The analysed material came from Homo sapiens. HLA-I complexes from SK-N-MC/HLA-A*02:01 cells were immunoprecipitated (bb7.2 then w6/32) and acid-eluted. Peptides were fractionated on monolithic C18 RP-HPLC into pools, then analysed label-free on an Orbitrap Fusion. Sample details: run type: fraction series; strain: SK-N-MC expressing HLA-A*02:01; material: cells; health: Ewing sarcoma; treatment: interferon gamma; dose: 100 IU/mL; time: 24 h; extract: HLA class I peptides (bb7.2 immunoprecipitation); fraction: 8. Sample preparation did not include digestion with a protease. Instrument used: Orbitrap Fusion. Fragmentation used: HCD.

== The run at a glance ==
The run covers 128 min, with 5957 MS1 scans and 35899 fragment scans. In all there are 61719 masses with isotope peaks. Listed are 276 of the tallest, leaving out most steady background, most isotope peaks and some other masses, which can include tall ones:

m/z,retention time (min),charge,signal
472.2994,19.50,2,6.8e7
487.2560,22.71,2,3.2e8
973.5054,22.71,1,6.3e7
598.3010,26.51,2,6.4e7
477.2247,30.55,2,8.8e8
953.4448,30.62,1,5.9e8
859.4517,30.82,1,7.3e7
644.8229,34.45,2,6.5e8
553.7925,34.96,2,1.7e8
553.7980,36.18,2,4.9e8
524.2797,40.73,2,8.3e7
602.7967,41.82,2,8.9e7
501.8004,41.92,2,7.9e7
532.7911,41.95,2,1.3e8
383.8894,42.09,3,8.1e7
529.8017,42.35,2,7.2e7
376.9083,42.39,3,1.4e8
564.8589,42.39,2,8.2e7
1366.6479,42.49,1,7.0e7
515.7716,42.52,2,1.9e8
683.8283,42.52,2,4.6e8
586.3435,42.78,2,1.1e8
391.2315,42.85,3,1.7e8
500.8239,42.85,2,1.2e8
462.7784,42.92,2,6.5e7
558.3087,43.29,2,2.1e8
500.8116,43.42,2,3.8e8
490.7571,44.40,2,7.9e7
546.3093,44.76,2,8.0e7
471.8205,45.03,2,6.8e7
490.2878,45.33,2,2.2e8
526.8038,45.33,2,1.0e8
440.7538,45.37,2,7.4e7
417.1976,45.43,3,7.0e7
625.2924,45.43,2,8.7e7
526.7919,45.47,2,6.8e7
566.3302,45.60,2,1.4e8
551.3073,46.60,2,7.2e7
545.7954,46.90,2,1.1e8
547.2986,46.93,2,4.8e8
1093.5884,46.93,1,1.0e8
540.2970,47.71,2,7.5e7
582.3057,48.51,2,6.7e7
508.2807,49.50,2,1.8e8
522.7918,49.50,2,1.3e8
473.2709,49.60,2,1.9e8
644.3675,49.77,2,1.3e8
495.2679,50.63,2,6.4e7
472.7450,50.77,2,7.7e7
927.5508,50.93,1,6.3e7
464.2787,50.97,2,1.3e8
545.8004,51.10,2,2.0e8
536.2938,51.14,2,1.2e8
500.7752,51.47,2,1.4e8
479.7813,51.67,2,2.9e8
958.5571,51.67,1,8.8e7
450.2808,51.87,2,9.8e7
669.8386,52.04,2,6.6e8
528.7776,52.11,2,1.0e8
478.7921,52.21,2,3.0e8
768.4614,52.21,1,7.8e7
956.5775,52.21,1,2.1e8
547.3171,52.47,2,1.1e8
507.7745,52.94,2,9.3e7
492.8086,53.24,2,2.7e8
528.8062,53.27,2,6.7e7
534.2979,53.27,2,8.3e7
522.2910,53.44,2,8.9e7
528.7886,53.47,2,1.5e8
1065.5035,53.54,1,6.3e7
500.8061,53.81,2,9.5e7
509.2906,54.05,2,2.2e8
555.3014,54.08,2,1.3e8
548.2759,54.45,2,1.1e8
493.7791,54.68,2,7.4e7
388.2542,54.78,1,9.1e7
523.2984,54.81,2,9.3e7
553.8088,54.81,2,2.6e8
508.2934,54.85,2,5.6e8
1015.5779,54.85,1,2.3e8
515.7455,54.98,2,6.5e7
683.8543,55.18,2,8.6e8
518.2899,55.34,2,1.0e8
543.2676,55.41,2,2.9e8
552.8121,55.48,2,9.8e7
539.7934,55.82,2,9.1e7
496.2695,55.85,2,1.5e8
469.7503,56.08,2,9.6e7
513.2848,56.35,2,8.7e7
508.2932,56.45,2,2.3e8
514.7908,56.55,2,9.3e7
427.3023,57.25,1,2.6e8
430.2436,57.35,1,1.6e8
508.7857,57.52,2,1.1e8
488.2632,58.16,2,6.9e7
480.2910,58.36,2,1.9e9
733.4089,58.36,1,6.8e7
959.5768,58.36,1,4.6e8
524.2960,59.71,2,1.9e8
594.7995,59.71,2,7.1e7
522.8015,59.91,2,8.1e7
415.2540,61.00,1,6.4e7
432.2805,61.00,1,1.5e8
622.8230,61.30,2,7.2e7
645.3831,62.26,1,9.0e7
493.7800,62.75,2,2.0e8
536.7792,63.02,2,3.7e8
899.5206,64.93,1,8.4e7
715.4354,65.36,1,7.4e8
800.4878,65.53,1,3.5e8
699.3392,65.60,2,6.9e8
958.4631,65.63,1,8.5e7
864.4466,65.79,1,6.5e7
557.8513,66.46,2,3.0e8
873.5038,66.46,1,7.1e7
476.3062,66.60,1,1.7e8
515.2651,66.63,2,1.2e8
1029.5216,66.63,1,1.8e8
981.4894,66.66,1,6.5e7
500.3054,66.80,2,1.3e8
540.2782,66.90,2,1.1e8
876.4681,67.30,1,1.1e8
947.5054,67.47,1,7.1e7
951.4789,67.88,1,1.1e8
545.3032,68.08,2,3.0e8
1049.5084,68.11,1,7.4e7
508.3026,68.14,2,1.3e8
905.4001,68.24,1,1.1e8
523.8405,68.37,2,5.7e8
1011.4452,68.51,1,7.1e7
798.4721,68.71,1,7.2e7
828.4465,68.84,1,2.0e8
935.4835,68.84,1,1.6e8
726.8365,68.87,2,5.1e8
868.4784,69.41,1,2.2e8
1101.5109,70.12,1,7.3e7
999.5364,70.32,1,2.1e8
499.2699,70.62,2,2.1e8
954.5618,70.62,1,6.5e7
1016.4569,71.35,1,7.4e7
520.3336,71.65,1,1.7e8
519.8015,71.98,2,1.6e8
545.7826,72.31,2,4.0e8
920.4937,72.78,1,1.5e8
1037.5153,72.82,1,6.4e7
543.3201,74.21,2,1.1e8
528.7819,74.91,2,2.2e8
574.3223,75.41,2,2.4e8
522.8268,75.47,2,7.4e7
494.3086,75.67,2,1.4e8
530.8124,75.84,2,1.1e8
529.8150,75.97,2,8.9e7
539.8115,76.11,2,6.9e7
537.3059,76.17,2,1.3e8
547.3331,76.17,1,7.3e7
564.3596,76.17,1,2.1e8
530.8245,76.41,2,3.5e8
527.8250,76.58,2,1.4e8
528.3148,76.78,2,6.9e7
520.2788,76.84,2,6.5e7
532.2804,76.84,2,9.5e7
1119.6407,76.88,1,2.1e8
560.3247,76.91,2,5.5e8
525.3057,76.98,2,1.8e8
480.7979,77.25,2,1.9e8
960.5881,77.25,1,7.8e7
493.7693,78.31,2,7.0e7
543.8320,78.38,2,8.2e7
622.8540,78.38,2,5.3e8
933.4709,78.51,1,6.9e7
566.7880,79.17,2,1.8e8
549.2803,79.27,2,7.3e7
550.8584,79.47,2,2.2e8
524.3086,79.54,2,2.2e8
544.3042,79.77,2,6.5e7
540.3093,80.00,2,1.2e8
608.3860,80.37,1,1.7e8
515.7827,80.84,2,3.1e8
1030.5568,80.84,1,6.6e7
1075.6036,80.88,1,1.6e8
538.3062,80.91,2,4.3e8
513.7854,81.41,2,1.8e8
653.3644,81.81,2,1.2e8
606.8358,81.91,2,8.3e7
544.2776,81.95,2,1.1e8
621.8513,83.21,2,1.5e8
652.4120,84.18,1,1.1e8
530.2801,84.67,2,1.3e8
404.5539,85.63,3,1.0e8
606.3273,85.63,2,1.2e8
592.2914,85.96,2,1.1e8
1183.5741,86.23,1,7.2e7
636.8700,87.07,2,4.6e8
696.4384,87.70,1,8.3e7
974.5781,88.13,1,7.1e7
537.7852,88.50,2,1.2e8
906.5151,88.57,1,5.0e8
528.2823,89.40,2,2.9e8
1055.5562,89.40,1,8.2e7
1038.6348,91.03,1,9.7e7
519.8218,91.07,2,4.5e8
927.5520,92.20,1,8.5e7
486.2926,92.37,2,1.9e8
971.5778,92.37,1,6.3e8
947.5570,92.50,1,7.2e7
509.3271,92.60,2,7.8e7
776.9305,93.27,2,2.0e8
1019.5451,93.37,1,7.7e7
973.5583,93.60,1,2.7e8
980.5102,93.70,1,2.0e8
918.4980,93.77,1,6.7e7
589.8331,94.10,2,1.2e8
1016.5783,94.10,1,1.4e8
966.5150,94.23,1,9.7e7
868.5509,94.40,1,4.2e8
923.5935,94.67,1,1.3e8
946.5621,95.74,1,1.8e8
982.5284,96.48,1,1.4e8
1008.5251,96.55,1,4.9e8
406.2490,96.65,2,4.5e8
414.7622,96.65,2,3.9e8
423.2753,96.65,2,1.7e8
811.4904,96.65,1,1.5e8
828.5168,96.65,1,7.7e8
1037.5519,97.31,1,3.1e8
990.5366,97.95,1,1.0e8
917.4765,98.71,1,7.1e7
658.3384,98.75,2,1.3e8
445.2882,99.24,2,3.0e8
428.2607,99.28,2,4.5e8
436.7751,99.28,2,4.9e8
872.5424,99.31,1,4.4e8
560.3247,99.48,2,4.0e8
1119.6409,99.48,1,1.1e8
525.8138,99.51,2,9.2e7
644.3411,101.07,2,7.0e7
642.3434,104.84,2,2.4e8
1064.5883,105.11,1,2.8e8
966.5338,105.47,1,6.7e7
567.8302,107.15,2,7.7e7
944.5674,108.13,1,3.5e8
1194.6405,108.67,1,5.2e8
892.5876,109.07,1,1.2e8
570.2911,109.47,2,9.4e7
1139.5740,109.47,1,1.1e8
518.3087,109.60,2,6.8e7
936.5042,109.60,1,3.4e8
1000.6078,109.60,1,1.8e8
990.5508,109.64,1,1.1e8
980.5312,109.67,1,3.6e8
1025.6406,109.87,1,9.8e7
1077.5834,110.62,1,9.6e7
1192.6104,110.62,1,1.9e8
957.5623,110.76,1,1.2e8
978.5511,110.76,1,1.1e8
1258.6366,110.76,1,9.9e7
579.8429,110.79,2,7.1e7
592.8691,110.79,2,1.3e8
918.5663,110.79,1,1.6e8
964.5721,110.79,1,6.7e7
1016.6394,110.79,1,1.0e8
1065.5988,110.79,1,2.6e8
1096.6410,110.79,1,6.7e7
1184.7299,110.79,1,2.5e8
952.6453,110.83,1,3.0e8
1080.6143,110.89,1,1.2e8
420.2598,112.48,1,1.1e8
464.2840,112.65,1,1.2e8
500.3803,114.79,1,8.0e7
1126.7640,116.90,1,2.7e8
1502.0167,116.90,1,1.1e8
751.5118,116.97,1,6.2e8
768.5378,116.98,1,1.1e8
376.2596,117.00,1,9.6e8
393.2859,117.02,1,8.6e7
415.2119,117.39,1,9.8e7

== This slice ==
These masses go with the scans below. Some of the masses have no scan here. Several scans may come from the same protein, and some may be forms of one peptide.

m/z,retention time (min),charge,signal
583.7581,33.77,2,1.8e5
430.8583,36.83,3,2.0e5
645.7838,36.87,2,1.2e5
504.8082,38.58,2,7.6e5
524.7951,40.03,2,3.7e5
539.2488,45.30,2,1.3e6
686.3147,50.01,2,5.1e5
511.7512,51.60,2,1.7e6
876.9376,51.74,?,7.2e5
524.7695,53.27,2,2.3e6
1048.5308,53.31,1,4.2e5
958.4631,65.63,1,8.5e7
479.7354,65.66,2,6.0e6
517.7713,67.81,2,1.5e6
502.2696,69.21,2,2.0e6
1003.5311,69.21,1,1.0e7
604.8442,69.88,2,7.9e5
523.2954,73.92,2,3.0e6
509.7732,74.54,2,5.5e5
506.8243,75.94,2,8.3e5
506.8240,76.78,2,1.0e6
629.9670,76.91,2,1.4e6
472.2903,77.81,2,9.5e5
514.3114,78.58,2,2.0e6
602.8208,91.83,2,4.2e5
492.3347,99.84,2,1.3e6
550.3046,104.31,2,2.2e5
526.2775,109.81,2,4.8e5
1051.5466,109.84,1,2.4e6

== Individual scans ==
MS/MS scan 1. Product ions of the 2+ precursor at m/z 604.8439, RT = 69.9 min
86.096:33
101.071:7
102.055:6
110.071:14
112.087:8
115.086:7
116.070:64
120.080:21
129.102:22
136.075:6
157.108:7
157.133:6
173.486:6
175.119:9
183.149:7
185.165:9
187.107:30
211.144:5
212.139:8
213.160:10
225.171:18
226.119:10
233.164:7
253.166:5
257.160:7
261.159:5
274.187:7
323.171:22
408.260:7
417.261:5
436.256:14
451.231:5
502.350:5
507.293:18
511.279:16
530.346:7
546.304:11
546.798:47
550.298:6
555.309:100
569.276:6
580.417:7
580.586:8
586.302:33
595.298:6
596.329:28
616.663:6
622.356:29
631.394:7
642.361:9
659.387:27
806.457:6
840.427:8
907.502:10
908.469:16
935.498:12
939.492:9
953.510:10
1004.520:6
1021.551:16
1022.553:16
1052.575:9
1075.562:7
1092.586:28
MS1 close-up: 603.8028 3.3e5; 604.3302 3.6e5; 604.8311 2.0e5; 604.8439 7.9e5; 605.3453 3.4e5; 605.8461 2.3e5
Peak annotations: y2 (274.187), y4 (550.298), y7 (939.492), y8 (1052.575), b3 (417.261), b4 (530.346), b5 (659.387), b6 (806.457), b7 (935.498), b8++ (546.304), y2-NH3 (257.160), b2-NH3 (253.166), b5-NH3 (642.361), a4 (502.350), a5 (631.394), a7 (907.502), precursor-NH3++ (596.329), Imm-L/I (86.096), Imm-E (102.055), Imm-R-NH3 (112.087), Imm-F (120.080)
Putative IDs:
1) RIFLEFERV (99%)
From: Splicing factor 45 (RBM17, Q96I25)

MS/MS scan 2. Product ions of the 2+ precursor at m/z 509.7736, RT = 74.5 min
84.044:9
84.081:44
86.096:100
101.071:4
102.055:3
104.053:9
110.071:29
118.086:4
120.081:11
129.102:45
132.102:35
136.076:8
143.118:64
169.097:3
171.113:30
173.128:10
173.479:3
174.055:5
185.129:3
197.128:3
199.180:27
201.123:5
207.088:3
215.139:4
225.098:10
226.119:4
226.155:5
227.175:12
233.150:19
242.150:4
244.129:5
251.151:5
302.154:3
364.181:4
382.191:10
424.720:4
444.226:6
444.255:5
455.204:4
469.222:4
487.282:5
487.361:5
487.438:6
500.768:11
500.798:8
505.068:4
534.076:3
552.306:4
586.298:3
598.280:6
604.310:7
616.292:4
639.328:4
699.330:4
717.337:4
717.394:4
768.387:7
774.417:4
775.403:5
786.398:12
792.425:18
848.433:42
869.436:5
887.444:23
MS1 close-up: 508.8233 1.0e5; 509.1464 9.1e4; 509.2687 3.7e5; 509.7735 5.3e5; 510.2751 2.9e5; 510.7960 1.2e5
Peak annotations: y1 (132.102), y2 (233.150), y5 (604.310), y6 (717.394), y7 (848.433), y7++ (424.720), b2 (171.113), b3 (302.154), b6 (639.328), b7 (786.398), b8 (887.444), b8++ (444.226), y2-H2O (215.139), y5-H2O (586.298), b7-H2O (768.387), b8-H2O (869.436), a2 (143.118), precursor-H2O++ (500.768), int. HS-H2O (207.088), int. HS (225.098), int. LH (251.151), int. MLH (382.191), int. MLHS (469.222), Imm-L/I (86.096), Imm-M (104.053), Imm-H (110.071), Imm-F (120.081)
Putative IDs:
1) AVMLHSFTL (99%)
From: Pre-mRNA-processing factor 19 (PRPF19, Q9UMS4)

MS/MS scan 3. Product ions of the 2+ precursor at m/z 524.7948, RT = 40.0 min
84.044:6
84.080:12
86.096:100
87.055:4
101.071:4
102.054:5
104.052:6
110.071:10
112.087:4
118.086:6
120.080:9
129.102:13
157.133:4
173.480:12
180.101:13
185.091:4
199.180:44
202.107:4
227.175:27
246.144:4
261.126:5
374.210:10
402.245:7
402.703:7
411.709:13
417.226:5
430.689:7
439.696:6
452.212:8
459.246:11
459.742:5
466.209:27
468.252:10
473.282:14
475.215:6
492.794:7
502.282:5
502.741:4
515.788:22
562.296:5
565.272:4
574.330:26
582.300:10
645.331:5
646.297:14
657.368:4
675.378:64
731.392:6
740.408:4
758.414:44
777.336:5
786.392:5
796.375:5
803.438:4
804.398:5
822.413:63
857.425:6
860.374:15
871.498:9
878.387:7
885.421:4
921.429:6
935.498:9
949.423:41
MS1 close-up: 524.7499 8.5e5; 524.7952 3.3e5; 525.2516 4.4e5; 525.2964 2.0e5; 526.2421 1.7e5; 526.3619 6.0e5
Peak annotations: y2 (246.144), y3 (402.245), y4 (473.282), y5 (574.330), y6 (675.378), y7 (822.413), y7++ (411.709), y8 (935.498), y8++ (468.252), b2 (227.175), b3 (374.210), b7 (803.438), b8++ (459.246), y6-H2O (657.368), y7-CH4SO (758.414), y7-H2O (804.398), y7-H2O++ (402.703), y8-CH4SO (871.498), y8-NH3++ (459.742), a2 (199.180), precursor-CH4SO++ (492.794), precursor-H2O++ (515.788), int. LM(+15.99) (261.126), Imm-L/I (86.096), Imm-N (87.055), Imm-M (104.052), Imm-R-NH3 (112.087)
Putative IDs:
1) ILM(+15.99)TTARNL (99%)
From: Protein PAT1 homolog 1 (PATL1, Q86TB9)

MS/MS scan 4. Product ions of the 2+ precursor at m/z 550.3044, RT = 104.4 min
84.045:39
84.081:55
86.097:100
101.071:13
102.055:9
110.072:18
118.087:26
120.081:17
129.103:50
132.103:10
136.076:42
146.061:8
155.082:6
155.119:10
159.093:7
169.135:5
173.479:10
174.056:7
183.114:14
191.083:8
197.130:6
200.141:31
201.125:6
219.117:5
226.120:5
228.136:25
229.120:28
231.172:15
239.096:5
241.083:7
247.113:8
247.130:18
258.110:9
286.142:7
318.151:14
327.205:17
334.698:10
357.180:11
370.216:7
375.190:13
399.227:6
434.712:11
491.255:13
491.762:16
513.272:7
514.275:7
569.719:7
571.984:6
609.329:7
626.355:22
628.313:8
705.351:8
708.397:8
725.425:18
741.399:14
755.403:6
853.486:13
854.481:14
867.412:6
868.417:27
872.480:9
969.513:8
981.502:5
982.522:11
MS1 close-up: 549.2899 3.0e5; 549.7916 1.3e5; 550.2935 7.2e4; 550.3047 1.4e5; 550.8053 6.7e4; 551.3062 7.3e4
Peak annotations: y1 (118.087), y2 (247.130), y3 (375.190), y8 (872.480), b2 (228.136), b3 (327.205), b5 (513.272), b6 (626.355), b7 (725.425), b8 (853.486), b9 (982.522), y2-H2O (229.120), y3-H2O (357.180), y7-H2O (755.403), b6-NH3 (609.329), b7-NH3 (708.397), a2 (200.141), int. VAD (286.142), int. LVAD (399.227), Imm-E-H2O (84.045), Imm-L/I (86.097), Imm-Q (101.071), Imm-E (102.055)
Putative IDs:
1) NLVADLVQEV (98%)
From: FAS-associated death domain protein (FADD, Q13158)

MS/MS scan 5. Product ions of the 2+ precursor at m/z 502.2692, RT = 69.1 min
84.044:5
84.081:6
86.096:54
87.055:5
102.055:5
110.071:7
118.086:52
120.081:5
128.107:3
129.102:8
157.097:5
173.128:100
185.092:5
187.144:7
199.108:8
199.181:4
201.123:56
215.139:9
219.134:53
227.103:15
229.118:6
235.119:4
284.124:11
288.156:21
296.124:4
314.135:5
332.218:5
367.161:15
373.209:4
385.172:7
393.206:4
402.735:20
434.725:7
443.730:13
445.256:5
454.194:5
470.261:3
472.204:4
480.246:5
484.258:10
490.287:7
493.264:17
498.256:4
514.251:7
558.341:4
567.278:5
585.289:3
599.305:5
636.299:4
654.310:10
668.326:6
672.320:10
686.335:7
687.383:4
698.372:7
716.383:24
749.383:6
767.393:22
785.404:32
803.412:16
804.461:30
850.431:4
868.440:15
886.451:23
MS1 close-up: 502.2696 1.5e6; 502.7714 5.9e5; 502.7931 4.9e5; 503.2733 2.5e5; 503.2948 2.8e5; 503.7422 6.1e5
Peak annotations: y1 (118.086), y2 (219.134), y3 (332.218), y5 (490.287), y7 (716.383), y8 (803.412), b2 (201.123), b3 (288.156), b5 (514.251), b7 (672.320), b8 (785.404), b9 (886.451), y7-H2O (698.372), b7-H2O (654.310), b8-H2O (767.393), b9-H2O (868.440), a2 (173.128), precursor-H2O++ (493.264), int. SP-CO (157.097), int. SP (185.092), int. TL-CO (187.144), int. PE-CO (199.108), int. TL (215.139), int. PE (227.103), int. PEG (284.124), int. SPE-H2O (296.124), int. SPE (314.135), int. GTLT (373.209), int. PEGT (385.172), int. PEGTL (498.256), int. PEGTLT (599.305), Imm-E-H2O (84.044), Imm-L/I (86.096), Imm-E (102.055)
Putative IDs:
1) SLSPEGTLTV (99%)
From: Heat shock protein beta-1 (HSPB1, P04792)

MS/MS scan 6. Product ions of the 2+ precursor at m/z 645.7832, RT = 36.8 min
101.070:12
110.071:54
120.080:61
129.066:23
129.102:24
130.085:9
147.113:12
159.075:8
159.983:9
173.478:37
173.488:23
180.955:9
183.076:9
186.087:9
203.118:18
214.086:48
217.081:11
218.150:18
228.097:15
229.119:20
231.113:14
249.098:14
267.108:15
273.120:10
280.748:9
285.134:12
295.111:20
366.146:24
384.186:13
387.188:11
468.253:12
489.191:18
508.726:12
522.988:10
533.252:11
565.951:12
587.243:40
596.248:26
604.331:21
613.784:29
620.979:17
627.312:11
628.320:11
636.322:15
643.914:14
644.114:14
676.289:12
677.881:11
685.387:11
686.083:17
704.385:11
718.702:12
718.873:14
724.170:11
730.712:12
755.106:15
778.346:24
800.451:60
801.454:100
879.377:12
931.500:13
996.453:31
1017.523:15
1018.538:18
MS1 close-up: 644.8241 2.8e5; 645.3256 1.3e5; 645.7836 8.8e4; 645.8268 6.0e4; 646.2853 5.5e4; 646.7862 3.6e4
Peak annotations: y3 (384.186), y8 (996.453), b2 (295.111), b3 (366.146), b6 (778.346), b9++ (587.243), y2-H2O (229.119), b2-CH4SO (231.113), precursor-CH4SO++ (613.784), Imm-Q (101.070), Imm-H (110.071), Imm-F (120.080)
Putative IDs:
1) FM(+15.99)AFHQEHEV (98%)
From: SUN domain-containing protein 1 (SUN1, O94901)

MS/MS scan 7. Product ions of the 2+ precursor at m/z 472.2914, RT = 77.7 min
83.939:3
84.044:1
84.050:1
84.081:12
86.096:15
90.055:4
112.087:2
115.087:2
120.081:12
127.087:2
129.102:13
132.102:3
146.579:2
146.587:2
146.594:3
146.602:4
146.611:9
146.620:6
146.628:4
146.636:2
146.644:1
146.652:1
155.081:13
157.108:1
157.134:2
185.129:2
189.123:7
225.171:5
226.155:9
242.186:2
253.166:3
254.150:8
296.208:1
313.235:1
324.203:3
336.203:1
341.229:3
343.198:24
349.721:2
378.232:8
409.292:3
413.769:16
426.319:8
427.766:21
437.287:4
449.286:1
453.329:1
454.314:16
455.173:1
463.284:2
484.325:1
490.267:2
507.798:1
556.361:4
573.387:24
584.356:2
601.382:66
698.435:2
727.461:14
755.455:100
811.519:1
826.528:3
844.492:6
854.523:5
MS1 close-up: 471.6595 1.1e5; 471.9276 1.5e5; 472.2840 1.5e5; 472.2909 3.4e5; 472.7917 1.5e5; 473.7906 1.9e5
Peak annotations: y1 (90.055), y2 (189.123), y4 (343.198), y5 (490.267), b3 (341.229), b4 (454.314), b5 (601.382), b6 (698.435), b6++ (349.721), b7 (755.455), b7++ (378.232), b8 (854.523), b8++ (427.766), b2-NH3 (253.166), b3-NH3 (324.203), b4-NH3 (437.287), b5-NH3 (584.356), a3 (313.235), a4 (426.319), a5 (573.387), a7 (727.461), a8 (826.528), precursor-H2O++ (463.284), int. PG-CO (127.087), int. PG (155.081), int. LA-CO (157.134), int. LA (185.129), int. PGV (254.150), Imm-L/I (86.096), Imm-R-NH3 (112.087), Imm-F (120.081)
Putative IDs:
1) RLALFPGVA (99%)
From: Protein disulfide-isomerase A3 (PDIA3, P30101)

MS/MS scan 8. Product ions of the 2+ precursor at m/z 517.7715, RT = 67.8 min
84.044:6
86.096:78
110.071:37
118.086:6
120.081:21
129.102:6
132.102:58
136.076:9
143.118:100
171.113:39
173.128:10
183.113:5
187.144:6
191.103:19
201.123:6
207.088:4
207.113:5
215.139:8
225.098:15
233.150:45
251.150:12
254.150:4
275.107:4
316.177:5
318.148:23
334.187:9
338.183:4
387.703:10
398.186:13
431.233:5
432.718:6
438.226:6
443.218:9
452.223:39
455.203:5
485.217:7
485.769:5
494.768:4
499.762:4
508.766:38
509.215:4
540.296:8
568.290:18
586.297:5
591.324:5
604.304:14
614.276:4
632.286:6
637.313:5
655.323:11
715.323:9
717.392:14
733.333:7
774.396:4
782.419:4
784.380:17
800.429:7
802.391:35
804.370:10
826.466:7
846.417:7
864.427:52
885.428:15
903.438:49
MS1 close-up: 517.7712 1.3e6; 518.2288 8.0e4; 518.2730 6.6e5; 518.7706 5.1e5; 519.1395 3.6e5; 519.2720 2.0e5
Relative to scan 2, the neutral mass is about 16.00 Da heavier. Shared peaks include scan 2's b2, y1, y2, y5 and y6. Shifted by that mass, divided by the ion's charge: that scan's b3 to 318.148, b6 to 655.323, b7 to 802.391, b8 to 903.438, b8++ to 452.223.
Peak annotations: y1 (132.102), y2 (233.150), y5 (604.304), y6 (717.392), y7 (864.427), y7++ (432.718), b2 (171.113), b3 (318.148), b4 (431.233), b5 (568.290), b6 (655.323), b7 (802.391), b8 (903.438), b8++ (452.223), y2-H2O (215.139), y5-H2O (586.297), y7-CH4SO (800.429), y7-H2O (846.417), b3-CH4SO (254.150), b6-CH4SO (591.324), b6-H2O (637.313), b7-H2O (784.380), b8-H2O (885.428), b8-H2O++ (443.218), a2 (143.118), a5 (540.296), a7 (774.396), precursor-CH4SO++ (485.769), precursor-H2O++ (508.766), int. HS-H2O (207.088), int. HS (225.098), int. LH (251.150), int. LHS (338.183), int. M(+15.99)LH (398.186), int. M(+15.99)LHS (485.217), Imm-L/I (86.096), Imm-H (110.071), Imm-F (120.081)
Putative IDs:
1) AVM(+15.99)LHSFTL (99%)
From: Pre-mRNA-processing factor 19 (PRPF19, Q9UMS4)

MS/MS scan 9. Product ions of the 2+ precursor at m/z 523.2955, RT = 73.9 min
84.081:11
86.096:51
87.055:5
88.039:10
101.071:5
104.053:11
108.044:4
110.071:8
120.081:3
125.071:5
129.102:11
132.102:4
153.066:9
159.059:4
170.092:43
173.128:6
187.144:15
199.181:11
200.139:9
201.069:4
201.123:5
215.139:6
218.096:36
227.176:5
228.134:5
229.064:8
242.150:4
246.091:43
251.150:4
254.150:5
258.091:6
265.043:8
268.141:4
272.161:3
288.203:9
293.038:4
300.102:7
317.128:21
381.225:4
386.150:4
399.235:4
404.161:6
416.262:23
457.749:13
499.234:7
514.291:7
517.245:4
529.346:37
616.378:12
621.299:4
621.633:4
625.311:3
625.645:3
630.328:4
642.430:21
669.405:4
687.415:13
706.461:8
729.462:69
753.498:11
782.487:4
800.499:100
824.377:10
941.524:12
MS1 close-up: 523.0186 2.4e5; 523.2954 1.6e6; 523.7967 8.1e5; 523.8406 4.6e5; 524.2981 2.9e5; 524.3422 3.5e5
Peak annotations: y1 (132.102), y2 (288.203), y3 (416.262), y4 (529.346), y5 (642.430), y6 (729.462), y7 (800.499), b2 (246.091), b3 (317.128), b4 (404.161), b5 (517.245), b6 (630.328), b8++ (457.749), y3-NH3 (399.235), y7-H2O (782.487), b2-NH3 (229.064), b3-NH3 (300.102), b4-H2O (386.150), b5-H2O (499.234), a1 (87.055), a2 (218.096), precursor-H2O++ (514.291), int. SL-CO (173.128), int. LI-CO (199.181), int. SL (201.123), int. LI (227.176), int. IQ (242.150), int. ASL-H2O (254.150), int. ASL (272.161), Imm-L/I (86.096), Imm-Q (101.071), Imm-M (104.053)
Putative IDs:
1) NMASLIQRI (99%)
From: 2-aminoethanethiol dioxygenase (ADO, Q96SZ5)

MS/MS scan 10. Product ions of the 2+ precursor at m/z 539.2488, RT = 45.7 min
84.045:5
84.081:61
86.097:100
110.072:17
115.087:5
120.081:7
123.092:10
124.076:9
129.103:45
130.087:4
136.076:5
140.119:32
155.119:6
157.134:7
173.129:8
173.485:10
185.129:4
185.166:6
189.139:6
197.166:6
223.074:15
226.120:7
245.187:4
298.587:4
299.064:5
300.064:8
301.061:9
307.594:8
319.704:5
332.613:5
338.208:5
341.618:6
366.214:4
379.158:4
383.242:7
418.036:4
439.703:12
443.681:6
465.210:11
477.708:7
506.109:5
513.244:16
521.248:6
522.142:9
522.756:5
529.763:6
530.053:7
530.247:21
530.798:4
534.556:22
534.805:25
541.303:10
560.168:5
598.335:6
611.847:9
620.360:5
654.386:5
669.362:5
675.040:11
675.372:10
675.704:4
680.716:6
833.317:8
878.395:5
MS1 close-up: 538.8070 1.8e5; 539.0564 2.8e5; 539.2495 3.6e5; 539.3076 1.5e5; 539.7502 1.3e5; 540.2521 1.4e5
Peak annotations: none
Putative IDs: no peptide assigned

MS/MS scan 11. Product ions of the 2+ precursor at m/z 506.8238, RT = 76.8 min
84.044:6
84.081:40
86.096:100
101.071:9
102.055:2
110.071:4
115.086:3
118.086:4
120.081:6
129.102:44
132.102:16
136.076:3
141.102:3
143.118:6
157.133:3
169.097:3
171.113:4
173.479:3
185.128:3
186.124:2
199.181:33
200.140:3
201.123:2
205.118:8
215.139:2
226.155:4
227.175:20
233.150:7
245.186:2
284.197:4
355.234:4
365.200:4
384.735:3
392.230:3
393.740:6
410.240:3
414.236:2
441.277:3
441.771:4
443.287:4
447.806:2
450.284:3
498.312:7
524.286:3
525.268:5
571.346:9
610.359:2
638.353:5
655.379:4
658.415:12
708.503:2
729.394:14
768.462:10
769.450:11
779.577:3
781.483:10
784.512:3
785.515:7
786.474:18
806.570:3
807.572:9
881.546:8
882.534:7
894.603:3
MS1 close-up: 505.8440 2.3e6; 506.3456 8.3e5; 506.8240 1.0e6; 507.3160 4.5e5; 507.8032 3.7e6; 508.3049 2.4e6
Peak annotations: y1 (132.102), y2 (245.186), y6 (658.415), y7 (786.474), y7++ (393.740), y8++ (450.284), b2 (227.175), b3 (355.234), b6 (655.379), b7 (768.462), b7++ (384.735), b8 (881.546), b8++ (441.277), y7-NH3 (769.450), y8-NH3 (882.534), y8-NH3++ (441.771), b6-NH3 (638.353), a2 (199.181), precursor-NH3++ (498.312), int. GK (186.124), int. GKDL (414.236), Imm-Q-NH3 (84.044), Imm-K-NH3 (84.081), Imm-L/I (86.096), Imm-Q (101.071)
Putative IDs:
1) LIQGKDLLI (90%)
From: Protein disulfide-isomerase A3 (PDIA3, P30101)

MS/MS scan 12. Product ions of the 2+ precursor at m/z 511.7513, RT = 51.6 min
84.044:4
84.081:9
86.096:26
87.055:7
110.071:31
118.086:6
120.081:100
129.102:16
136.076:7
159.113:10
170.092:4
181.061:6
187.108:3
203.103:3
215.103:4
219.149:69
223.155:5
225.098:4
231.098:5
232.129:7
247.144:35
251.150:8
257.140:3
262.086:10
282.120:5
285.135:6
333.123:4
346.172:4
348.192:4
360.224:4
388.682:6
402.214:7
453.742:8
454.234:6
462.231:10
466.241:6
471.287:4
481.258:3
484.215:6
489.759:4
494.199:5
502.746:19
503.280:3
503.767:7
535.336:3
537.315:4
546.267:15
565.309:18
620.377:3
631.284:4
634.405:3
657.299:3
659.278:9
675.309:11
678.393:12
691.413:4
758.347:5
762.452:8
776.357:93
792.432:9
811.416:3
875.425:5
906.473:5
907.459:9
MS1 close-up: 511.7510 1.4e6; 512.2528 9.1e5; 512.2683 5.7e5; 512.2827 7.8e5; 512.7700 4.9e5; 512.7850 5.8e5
Peak annotations: y1 (118.086), y3 (402.214), y5 (546.267), y6 (675.309), y7 (776.357), y7++ (388.682), y8 (875.425), b2 (247.144), b3 (348.192), b7 (758.347), y6-H2O (657.299), a2 (219.149), precursor-H2O++ (502.746), int. TE-CO (203.103), int. SH (225.098), int. TE (231.098), int. HF-CO (257.140), int. GSH (282.120), int. HF (285.135), Imm-E-H2O (84.044), Imm-H (110.071), Imm-F (120.081)
Putative IDs:
1) FVTEGSHFV (99%)
From: Mitofusin-1 (MFN1, Q8IWA4)
Probable second peptide in the scan: NM(+15.99)AAFLKNV (2+), giving y2 (232.129), b2 (262.086), b3 (333.123), y3 (360.224), y5 (620.377), y6 (691.413), y7 (762.452)

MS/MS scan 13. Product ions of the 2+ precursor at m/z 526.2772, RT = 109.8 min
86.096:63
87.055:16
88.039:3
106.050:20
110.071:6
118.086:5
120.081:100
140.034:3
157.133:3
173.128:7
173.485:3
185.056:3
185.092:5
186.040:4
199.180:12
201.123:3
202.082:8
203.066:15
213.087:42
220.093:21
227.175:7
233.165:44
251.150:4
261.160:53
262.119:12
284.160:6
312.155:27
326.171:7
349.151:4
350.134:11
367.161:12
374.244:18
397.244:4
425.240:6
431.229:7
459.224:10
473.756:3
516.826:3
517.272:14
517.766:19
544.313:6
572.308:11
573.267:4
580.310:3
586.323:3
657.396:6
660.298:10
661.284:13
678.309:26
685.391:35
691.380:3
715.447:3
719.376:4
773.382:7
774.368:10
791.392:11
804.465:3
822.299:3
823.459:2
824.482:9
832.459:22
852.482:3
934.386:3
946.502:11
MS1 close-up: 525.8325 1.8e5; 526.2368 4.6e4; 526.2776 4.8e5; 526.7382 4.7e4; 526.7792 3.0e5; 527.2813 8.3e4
Peak annotations: y1 (106.050), y2 (220.093), y3 (367.161), y6 (678.309), y7 (791.392), b2 (261.160), b3 (374.244), b5 (586.323), b6 (685.391), b7 (832.459), b8 (946.502), y1-H2O (88.039), y2-H2O (202.082), y2-NH3 (203.066), y3-H2O (349.151), y3-NH3 (350.134), y6-H2O (660.298), y6-NH3 (661.284), y7-H2O (773.382), y7-NH3 (774.368), a2 (233.165), a6 (657.396), a7 (804.465), precursor-H2O++ (517.272), precursor-NH3++ (517.766), int. PD-CO (185.092), int. LL-CO (199.180), int. PD (213.087), int. LL (227.175), int. FN (262.119), int. PDV (312.155), int. LPD (326.171), int. LPDV (425.240), int. PDVF (459.224), int. PDVFN (573.267), Imm-L/I (86.096), Imm-N (87.055), Imm-F (120.081)
Putative IDs:
1) FLLPDVFNS (99%)
From: SWI/SNF-related matrix-associated actin-dependent regulator of chromatin subfamily A member 5 (SMARCA5, O60264) (or a close relative)

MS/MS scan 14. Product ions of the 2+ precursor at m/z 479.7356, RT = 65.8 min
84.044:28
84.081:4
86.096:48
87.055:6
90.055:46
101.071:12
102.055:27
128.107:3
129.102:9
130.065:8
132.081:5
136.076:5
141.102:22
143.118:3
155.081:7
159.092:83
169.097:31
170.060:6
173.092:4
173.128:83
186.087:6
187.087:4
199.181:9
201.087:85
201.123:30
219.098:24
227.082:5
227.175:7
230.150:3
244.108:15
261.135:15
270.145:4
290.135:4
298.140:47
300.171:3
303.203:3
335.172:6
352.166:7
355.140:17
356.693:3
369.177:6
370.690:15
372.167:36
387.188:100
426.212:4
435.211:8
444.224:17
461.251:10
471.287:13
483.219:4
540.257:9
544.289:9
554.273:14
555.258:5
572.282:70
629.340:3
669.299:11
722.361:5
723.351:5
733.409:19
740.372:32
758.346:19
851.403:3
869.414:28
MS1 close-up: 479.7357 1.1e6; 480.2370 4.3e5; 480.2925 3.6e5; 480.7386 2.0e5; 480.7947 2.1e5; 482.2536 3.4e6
Peak annotations: y1 (90.055), y2 (219.098), y3 (290.135), y4 (387.188), y7 (758.346), b2 (201.123), b4 (444.224), b5 (572.282), b7 (740.372), b8 (869.414), y2-H2O (201.087), y4-H2O (369.177), b4-H2O (426.212), b5-H2O (554.273), b5-NH3 (555.258), b7-H2O (722.361), b7-NH3 (723.351), b8-H2O (851.403), a2 (173.128), a5 (544.289), int. PA-CO (141.102), int. PA (169.097), int. GQ (186.087), int. WG (244.108), int. PAE (298.140), int. LW (300.171), int. WGQ (372.167), Imm-E-H2O (84.044), Imm-L/I (86.096), Imm-Q (101.071), Imm-E (102.055), Imm-W (159.092)
Putative IDs:
1) SLWGQPAEA (99%)
From: Collagen alpha-5(IV) chain (COL4A5, P29400)

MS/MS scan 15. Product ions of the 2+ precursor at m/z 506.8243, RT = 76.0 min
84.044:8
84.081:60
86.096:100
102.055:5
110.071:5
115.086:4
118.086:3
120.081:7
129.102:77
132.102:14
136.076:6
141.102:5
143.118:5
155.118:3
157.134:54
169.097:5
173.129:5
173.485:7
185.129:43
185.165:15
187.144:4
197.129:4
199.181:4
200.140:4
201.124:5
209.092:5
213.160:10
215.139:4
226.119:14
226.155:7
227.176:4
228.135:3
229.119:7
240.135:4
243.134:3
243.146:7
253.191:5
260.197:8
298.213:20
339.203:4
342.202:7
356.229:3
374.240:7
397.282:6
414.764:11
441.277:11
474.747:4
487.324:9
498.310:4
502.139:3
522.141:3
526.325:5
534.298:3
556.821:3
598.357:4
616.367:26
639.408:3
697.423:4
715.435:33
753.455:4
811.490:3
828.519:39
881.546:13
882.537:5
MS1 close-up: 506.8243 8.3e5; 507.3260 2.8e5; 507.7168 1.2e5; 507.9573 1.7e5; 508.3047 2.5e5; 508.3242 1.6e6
Peak annotations: y1 (132.102), y2 (260.197), y3 (374.240), y4 (487.324), y5 (616.367), y6 (715.435), y7 (828.519), y7++ (414.764), b2 (185.129), b3 (298.213), b4 (397.282), b5 (526.325), b6 (639.408), b7 (753.455), b8 (881.546), b8++ (441.277), y3-H2O (356.229), y5-H2O (598.357), y6-H2O (697.423), y7-NH3 (811.490), a2 (157.134), precursor-NH3++ (498.310), int. LV-CO (185.165), int. LL-CO (199.181), int. LN-CO (200.140), int. VE-CO (201.124), int. LV (213.160), int. EL-CO (215.139), int. LL (227.176), int. LN (228.135), int. VE (229.119), int. EL (243.134), int. NK (243.146), int. LVE (342.202), Imm-E-H2O (84.044), Imm-K-NH3 (84.081), Imm-L/I (86.096), Imm-E (102.055)
Putative IDs:
1) ALLVELNKI (99%)
From: Terminal uridylyltransferase 7 (TUT7, Q5VYS8)

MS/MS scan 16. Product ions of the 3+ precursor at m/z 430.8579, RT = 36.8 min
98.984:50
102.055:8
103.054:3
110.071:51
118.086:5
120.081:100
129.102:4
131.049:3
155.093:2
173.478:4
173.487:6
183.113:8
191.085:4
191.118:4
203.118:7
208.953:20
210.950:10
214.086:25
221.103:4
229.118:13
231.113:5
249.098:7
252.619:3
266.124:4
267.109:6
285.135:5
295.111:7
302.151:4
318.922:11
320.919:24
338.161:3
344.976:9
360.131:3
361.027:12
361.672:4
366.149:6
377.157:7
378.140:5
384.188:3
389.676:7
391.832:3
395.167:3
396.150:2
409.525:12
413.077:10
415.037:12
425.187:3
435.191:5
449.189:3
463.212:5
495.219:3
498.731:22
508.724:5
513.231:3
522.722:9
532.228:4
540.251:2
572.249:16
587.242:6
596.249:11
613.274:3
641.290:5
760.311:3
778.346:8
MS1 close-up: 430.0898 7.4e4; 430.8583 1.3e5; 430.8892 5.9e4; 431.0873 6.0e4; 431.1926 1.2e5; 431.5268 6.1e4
The same neutral mass as scan 6, in a different charge state and at about the same time. Shared peaks include scan 6's b2, b3, b9++ and y3.
Peak annotations: y1 (118.086), y3 (384.188), y4 (513.231), y5 (641.290), y7++ (463.212), y8++ (498.731), y9++ (572.249), b2 (295.111), b3 (366.149), b8++ (522.722), b9++ (587.242), y2-H2O (229.118), y4-H2O (495.219), y9-CH4SO++ (540.251), b2-CH4SO (231.113), b3-CH4SO (302.151), precursor-CH4SO+++ (409.525), precursor-NH3+++ (425.187), int. EH-H2O (249.098), int. HQ (266.124), int. EH (267.109), int. FH (285.135), int. HQE-H2O (377.157), int. EHE-H2O (378.140), int. HQE (395.167), int. EHE (396.150), int. HQEH (532.228), Imm-E (102.055), Imm-H (110.071), Imm-F (120.081)
Putative IDs:
1) FM(+15.99)AFHQEHEV (99%)
From: SUN domain-containing protein 1 (SUN1, O94901)

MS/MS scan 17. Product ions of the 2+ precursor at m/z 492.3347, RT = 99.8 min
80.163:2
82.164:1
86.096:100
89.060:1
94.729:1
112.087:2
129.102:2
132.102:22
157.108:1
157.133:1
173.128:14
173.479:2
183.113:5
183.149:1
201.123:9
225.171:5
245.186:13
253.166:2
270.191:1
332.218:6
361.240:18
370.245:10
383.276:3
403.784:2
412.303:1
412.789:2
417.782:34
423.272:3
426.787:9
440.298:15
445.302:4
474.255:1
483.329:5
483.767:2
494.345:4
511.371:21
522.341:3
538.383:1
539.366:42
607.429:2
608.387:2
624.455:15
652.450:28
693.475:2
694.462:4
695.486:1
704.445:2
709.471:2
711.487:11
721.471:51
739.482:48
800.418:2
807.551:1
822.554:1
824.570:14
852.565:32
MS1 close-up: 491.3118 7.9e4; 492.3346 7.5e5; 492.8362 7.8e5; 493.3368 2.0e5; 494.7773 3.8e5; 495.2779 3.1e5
Peak annotations: y1 (132.102), y2 (245.186), y3 (332.218), y4 (445.302), b2 (270.191), b3 (383.276), b4 (440.298), b5 (539.366), b6 (652.450), b7 (739.482), b7++ (370.245), b8 (852.565), b8++ (426.787), b2-NH3 (253.166), b4-NH3 (423.272), b5-NH3 (522.341), b7-H2O (721.471), b7-H2O++ (361.240), b8-H2O++ (417.782), a4 (412.303), a5 (511.371), a6 (624.455), a7 (711.487), a8 (824.570), precursor-H2O++ (483.329), int. IS-CO (173.128), int. IS-H2O (183.113), int. IS (201.123), Imm-L/I (86.096), Imm-R-NH3 (112.087)
Putative IDs:
1) RLLGVISLL (99%)
From: Peroxisome biogenesis factor 10 (PEX10, O60683)

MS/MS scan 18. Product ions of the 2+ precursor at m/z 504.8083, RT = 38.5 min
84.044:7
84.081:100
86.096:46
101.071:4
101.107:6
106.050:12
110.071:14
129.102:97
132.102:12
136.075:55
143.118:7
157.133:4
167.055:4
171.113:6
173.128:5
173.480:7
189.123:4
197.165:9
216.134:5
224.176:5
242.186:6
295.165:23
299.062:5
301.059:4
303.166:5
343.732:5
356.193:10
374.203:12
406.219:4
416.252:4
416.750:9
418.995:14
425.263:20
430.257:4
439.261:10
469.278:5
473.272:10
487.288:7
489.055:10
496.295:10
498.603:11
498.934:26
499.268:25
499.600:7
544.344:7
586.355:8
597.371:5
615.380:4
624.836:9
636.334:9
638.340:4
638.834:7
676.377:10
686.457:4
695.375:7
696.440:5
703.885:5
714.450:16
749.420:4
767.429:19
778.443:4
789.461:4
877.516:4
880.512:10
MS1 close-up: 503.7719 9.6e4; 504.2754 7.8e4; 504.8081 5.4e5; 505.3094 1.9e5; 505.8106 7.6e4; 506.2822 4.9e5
Peak annotations: y1 (132.102), y2 (295.165), y7 (767.429), y8 (880.512), b2 (242.186), b4 (416.252), b5 (544.344), b6 (615.380), b7 (714.450), b8 (877.516), b8++ (439.261), y7-H2O (749.420), b2-H2O (224.176), b6-H2O (597.371), b7-H2O (696.440), b8-H2O++ (430.257), a1 (101.107), a7 (686.457), precursor-NH3++ (496.295), int. SSK (303.166), int. SSKA (374.203), Imm-K-NH3 (84.081), Imm-L/I (86.096), Imm-Y (136.075)
Putative IDs:
1) KLSSKAVYL (99%)
From: Rho guanine nucleotide exchange factor 19 (ARHGEF19, Q8IW93)

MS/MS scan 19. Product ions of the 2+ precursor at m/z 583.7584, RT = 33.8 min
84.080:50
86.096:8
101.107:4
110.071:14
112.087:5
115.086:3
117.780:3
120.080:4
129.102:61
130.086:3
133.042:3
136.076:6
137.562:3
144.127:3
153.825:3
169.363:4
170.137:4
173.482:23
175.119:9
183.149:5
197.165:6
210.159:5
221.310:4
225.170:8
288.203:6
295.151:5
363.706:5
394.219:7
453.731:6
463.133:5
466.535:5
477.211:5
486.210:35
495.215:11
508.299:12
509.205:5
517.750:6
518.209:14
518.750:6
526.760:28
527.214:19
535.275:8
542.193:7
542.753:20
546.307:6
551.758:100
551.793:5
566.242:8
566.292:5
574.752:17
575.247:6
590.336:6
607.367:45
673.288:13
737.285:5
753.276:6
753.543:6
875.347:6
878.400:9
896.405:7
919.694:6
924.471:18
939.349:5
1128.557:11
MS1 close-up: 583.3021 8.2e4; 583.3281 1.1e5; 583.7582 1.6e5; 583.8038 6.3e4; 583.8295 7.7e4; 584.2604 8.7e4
Peak annotations: none
Putative IDs: not identified

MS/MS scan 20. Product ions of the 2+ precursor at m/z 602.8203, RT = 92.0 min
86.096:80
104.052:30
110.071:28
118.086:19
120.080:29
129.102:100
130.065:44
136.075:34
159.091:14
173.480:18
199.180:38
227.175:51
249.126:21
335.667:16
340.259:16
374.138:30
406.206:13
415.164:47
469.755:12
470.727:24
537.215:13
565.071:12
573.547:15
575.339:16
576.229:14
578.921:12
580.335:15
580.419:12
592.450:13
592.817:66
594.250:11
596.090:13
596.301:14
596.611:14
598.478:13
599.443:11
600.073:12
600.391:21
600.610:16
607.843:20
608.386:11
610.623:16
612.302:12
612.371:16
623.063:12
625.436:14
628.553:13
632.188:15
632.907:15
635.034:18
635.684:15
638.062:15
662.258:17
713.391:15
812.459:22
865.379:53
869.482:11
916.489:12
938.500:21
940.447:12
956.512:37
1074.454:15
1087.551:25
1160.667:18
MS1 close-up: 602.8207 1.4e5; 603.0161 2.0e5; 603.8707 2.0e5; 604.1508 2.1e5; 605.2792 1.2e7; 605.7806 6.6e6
Peak annotations: y1 (118.086), y2 (249.126), y8 (865.379), b2 (227.175), b3 (340.259), b6 (713.391), b7 (812.459), b8 (869.482), b9 (956.512), b10 (1087.551), b9-H2O (938.500), a2 (199.180), int. PEM(+15.99) (374.138), Imm-L/I (86.096), Imm-M (104.052)
Putative IDs:
1) IILPEM(+15.99)VGSMV (99%)
From: Small ribosomal subunit protein uS19 (RPS15, P62841)

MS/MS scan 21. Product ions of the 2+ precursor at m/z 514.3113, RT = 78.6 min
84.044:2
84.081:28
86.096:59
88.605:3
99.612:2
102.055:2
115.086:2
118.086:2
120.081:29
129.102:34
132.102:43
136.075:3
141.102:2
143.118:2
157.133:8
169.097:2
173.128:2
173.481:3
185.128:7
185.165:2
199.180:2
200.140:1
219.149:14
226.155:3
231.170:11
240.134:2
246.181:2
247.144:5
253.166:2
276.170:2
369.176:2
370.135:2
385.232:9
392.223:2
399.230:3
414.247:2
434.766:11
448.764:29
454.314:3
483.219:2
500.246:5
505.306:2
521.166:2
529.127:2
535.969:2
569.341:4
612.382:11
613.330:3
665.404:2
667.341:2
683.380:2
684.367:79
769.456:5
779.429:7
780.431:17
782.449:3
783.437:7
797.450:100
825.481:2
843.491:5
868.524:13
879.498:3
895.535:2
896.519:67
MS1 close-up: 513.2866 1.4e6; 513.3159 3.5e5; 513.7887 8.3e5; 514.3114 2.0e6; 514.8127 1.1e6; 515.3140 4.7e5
Peak annotations: y1 (132.102), y2 (231.170), y7 (843.491), b2 (185.128), b4 (454.314), b5 (569.341), b6 (684.367), b7 (797.450), b7++ (399.230), b8 (896.519), b8++ (448.764), y7-H2O (825.481), b4-NH3++ (219.149), b5-H2O++ (276.170), b6-NH3 (667.341), b7-NH3 (780.431), b8-NH3 (879.498), a2 (157.133), a7 (769.456), a8 (868.524), precursor-H2O++ (505.306), int. LRDD (500.246), Imm-L/I (86.096)
Putative IDs:
1) ALLRDDLVL (99%)
From: Mitofusin-1 (MFN1, Q8IWA4)

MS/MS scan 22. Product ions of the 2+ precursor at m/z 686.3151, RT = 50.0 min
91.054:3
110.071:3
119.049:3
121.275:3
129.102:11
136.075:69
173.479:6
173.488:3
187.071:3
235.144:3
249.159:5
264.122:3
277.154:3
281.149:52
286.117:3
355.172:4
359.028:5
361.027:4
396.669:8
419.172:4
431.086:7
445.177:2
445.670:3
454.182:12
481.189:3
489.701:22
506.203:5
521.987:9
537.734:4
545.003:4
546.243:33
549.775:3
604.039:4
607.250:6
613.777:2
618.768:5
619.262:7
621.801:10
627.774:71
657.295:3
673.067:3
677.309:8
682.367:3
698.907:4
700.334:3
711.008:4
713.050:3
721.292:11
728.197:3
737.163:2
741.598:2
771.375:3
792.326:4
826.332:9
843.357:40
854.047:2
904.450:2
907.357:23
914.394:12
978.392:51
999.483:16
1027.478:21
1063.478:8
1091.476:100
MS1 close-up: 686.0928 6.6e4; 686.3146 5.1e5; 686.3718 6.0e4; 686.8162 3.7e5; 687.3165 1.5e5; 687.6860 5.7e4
Peak annotations: y2 (281.149), b3 (419.172), b4 (506.203), b5 (607.250), b6 (721.292), b7 (792.326), b7++ (396.669), b8 (907.357), b8++ (454.182), b9 (978.392), b9++ (489.701), b10 (1091.476), b10++ (546.243), b11++ (627.774), b3-CH4SO (355.172), b6-CH4SO (657.295), b8-CH4SO (843.357), b8-H2O++ (445.177), b8-NH3++ (445.670), b9-CH4SO (914.394), b9-NH3++ (481.189), b10-CH4SO (1027.478), b10-NH3++ (537.734), b11-H2O++ (618.768), b11-NH3++ (619.262), a10 (1063.478), precursor-H2O++ (677.309), int. AD (187.071), int. LY-CO (249.159), int. LY (277.154), Imm-Y (136.075)
Putative IDs:
1) RM(+15.99)DSTNADALYV (99%)
From: DnaJ homolog subfamily C member 7 (DNAJC7, Q99615)

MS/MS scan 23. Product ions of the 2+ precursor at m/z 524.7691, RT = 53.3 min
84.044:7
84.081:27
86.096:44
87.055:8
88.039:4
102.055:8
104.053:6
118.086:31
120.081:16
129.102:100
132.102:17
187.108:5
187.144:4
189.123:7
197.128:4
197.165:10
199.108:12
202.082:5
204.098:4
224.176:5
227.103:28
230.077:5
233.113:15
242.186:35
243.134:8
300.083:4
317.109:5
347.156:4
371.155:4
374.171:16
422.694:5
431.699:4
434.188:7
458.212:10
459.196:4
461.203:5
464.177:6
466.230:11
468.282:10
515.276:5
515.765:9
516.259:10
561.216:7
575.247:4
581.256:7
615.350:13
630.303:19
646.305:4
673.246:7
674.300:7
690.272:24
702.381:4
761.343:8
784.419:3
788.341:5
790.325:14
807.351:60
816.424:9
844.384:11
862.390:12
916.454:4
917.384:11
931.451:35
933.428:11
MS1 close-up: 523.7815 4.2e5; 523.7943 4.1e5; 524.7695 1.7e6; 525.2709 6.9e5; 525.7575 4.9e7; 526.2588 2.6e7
Peak annotations: y1 (118.086), y2 (233.113), y3 (347.156), y4 (434.188), y5 (581.256), y7 (807.351), b2 (242.186), b4 (468.282), b5 (615.350), b6 (702.381), b7 (816.424), b8 (931.451), b8++ (466.230), y7-NH3 (790.325), b2-H2O (224.176), precursor-H2O++ (515.765), precursor-NH3++ (516.259), int. PE-CO (199.108), int. SN (202.082), int. PE (227.103), int. ND (230.077), int. SND (317.109), int. PEF (374.171), int. PEFS (461.203), int. FSND (464.177), int. PEFSN (575.247), int. PEFSND (690.272), Imm-E-H2O (84.044), Imm-K-NH3 (84.081), Imm-L/I (86.096), Imm-N (87.055), Imm-D (88.039), Imm-E (102.055), Imm-F (120.081)
Putative IDs:
1) KIPEFSNDV (99%)
From: BEN domain-containing protein 7 (BEND7, Q8N7W2)
Probable second peptide in the scan: RLMNDMTAV (2+), giving y2 (189.123), b4 (515.276), b5 (630.303), b6 (761.343), b7 (862.390), b8 (933.428)

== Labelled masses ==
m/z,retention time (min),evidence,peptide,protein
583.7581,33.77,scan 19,unlabelled,-
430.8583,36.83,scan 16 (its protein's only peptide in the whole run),FM(+15.99)AFHQEHEV,SUN1 (rests on one peptide)
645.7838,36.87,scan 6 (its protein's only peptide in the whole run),FM(+15.99)AFHQEHEV,SUN1 (rests on one peptide)
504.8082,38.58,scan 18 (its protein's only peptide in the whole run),KLSSKAVYL,ARHGEF19 (rests on one peptide)
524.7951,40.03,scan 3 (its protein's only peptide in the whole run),ILM(+15.99)TTARNL,PATL1 (rests on one peptide)
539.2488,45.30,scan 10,unlabelled,-
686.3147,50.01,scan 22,RM(+15.99)DSTNADALYV,DNAJC7
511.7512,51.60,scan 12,FVTEGSHFV,MFN1
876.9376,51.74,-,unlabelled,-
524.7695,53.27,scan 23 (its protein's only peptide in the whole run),KIPEFSNDV,BEND7 (rests on one peptide)
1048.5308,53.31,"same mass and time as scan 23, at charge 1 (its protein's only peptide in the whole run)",KIPEFSNDV,BEND7 (rests on one peptide)
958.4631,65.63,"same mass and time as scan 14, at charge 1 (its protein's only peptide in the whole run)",SLWGQPAEA,COL4A5 (rests on one peptide)
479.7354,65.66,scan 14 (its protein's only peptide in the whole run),SLWGQPAEA,COL4A5 (rests on one peptide)
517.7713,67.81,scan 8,AVM(+15.99)LHSFTL,PRPF19
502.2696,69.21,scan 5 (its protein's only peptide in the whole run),SLSPEGTLTV,HSPB1 (rests on one peptide)
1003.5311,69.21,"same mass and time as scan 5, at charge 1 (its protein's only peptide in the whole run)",SLSPEGTLTV,HSPB1 (rests on one peptide)
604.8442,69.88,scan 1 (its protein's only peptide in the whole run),RIFLEFERV,RBM17 (rests on one peptide)
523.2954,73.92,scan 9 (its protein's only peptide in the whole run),NMASLIQRI,ADO (rests on one peptide)
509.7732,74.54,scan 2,AVMLHSFTL,PRPF19
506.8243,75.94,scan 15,ALLVELNKI,TUT7
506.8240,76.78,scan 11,LIQGKDLLI,PDIA3
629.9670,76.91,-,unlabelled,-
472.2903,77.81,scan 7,RLALFPGVA,PDIA3
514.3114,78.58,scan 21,ALLRDDLVL,MFN1
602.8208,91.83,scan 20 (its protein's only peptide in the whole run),IILPEM(+15.99)VGSMV,RPS15 (rests on one peptide)
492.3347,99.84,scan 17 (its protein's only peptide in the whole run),RLLGVISLL,PEX10 (rests on one peptide)
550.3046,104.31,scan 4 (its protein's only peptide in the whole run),NLVADLVQEV,FADD (rests on one peptide)
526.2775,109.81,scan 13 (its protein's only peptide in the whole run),FLLPDVFNS,SMARCA5 (or a close relative) (rests on one peptide)
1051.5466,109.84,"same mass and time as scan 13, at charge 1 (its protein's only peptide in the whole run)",FLLPDVFNS,SMARCA5 (or a close relative) (rests on one peptide)

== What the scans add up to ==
- Scans 7 and 11: 2 peptides of Protein disulfide-isomerase A3 (PDIA3, P30101). These scans cover residues 5-13 and 254-262 of its 505 residues.
- Scans 12 and 21: 2 peptides of Mitofusin-1 (MFN1, Q8IWA4). These scans cover residues 28-36 and 168-176 of its 741 residues.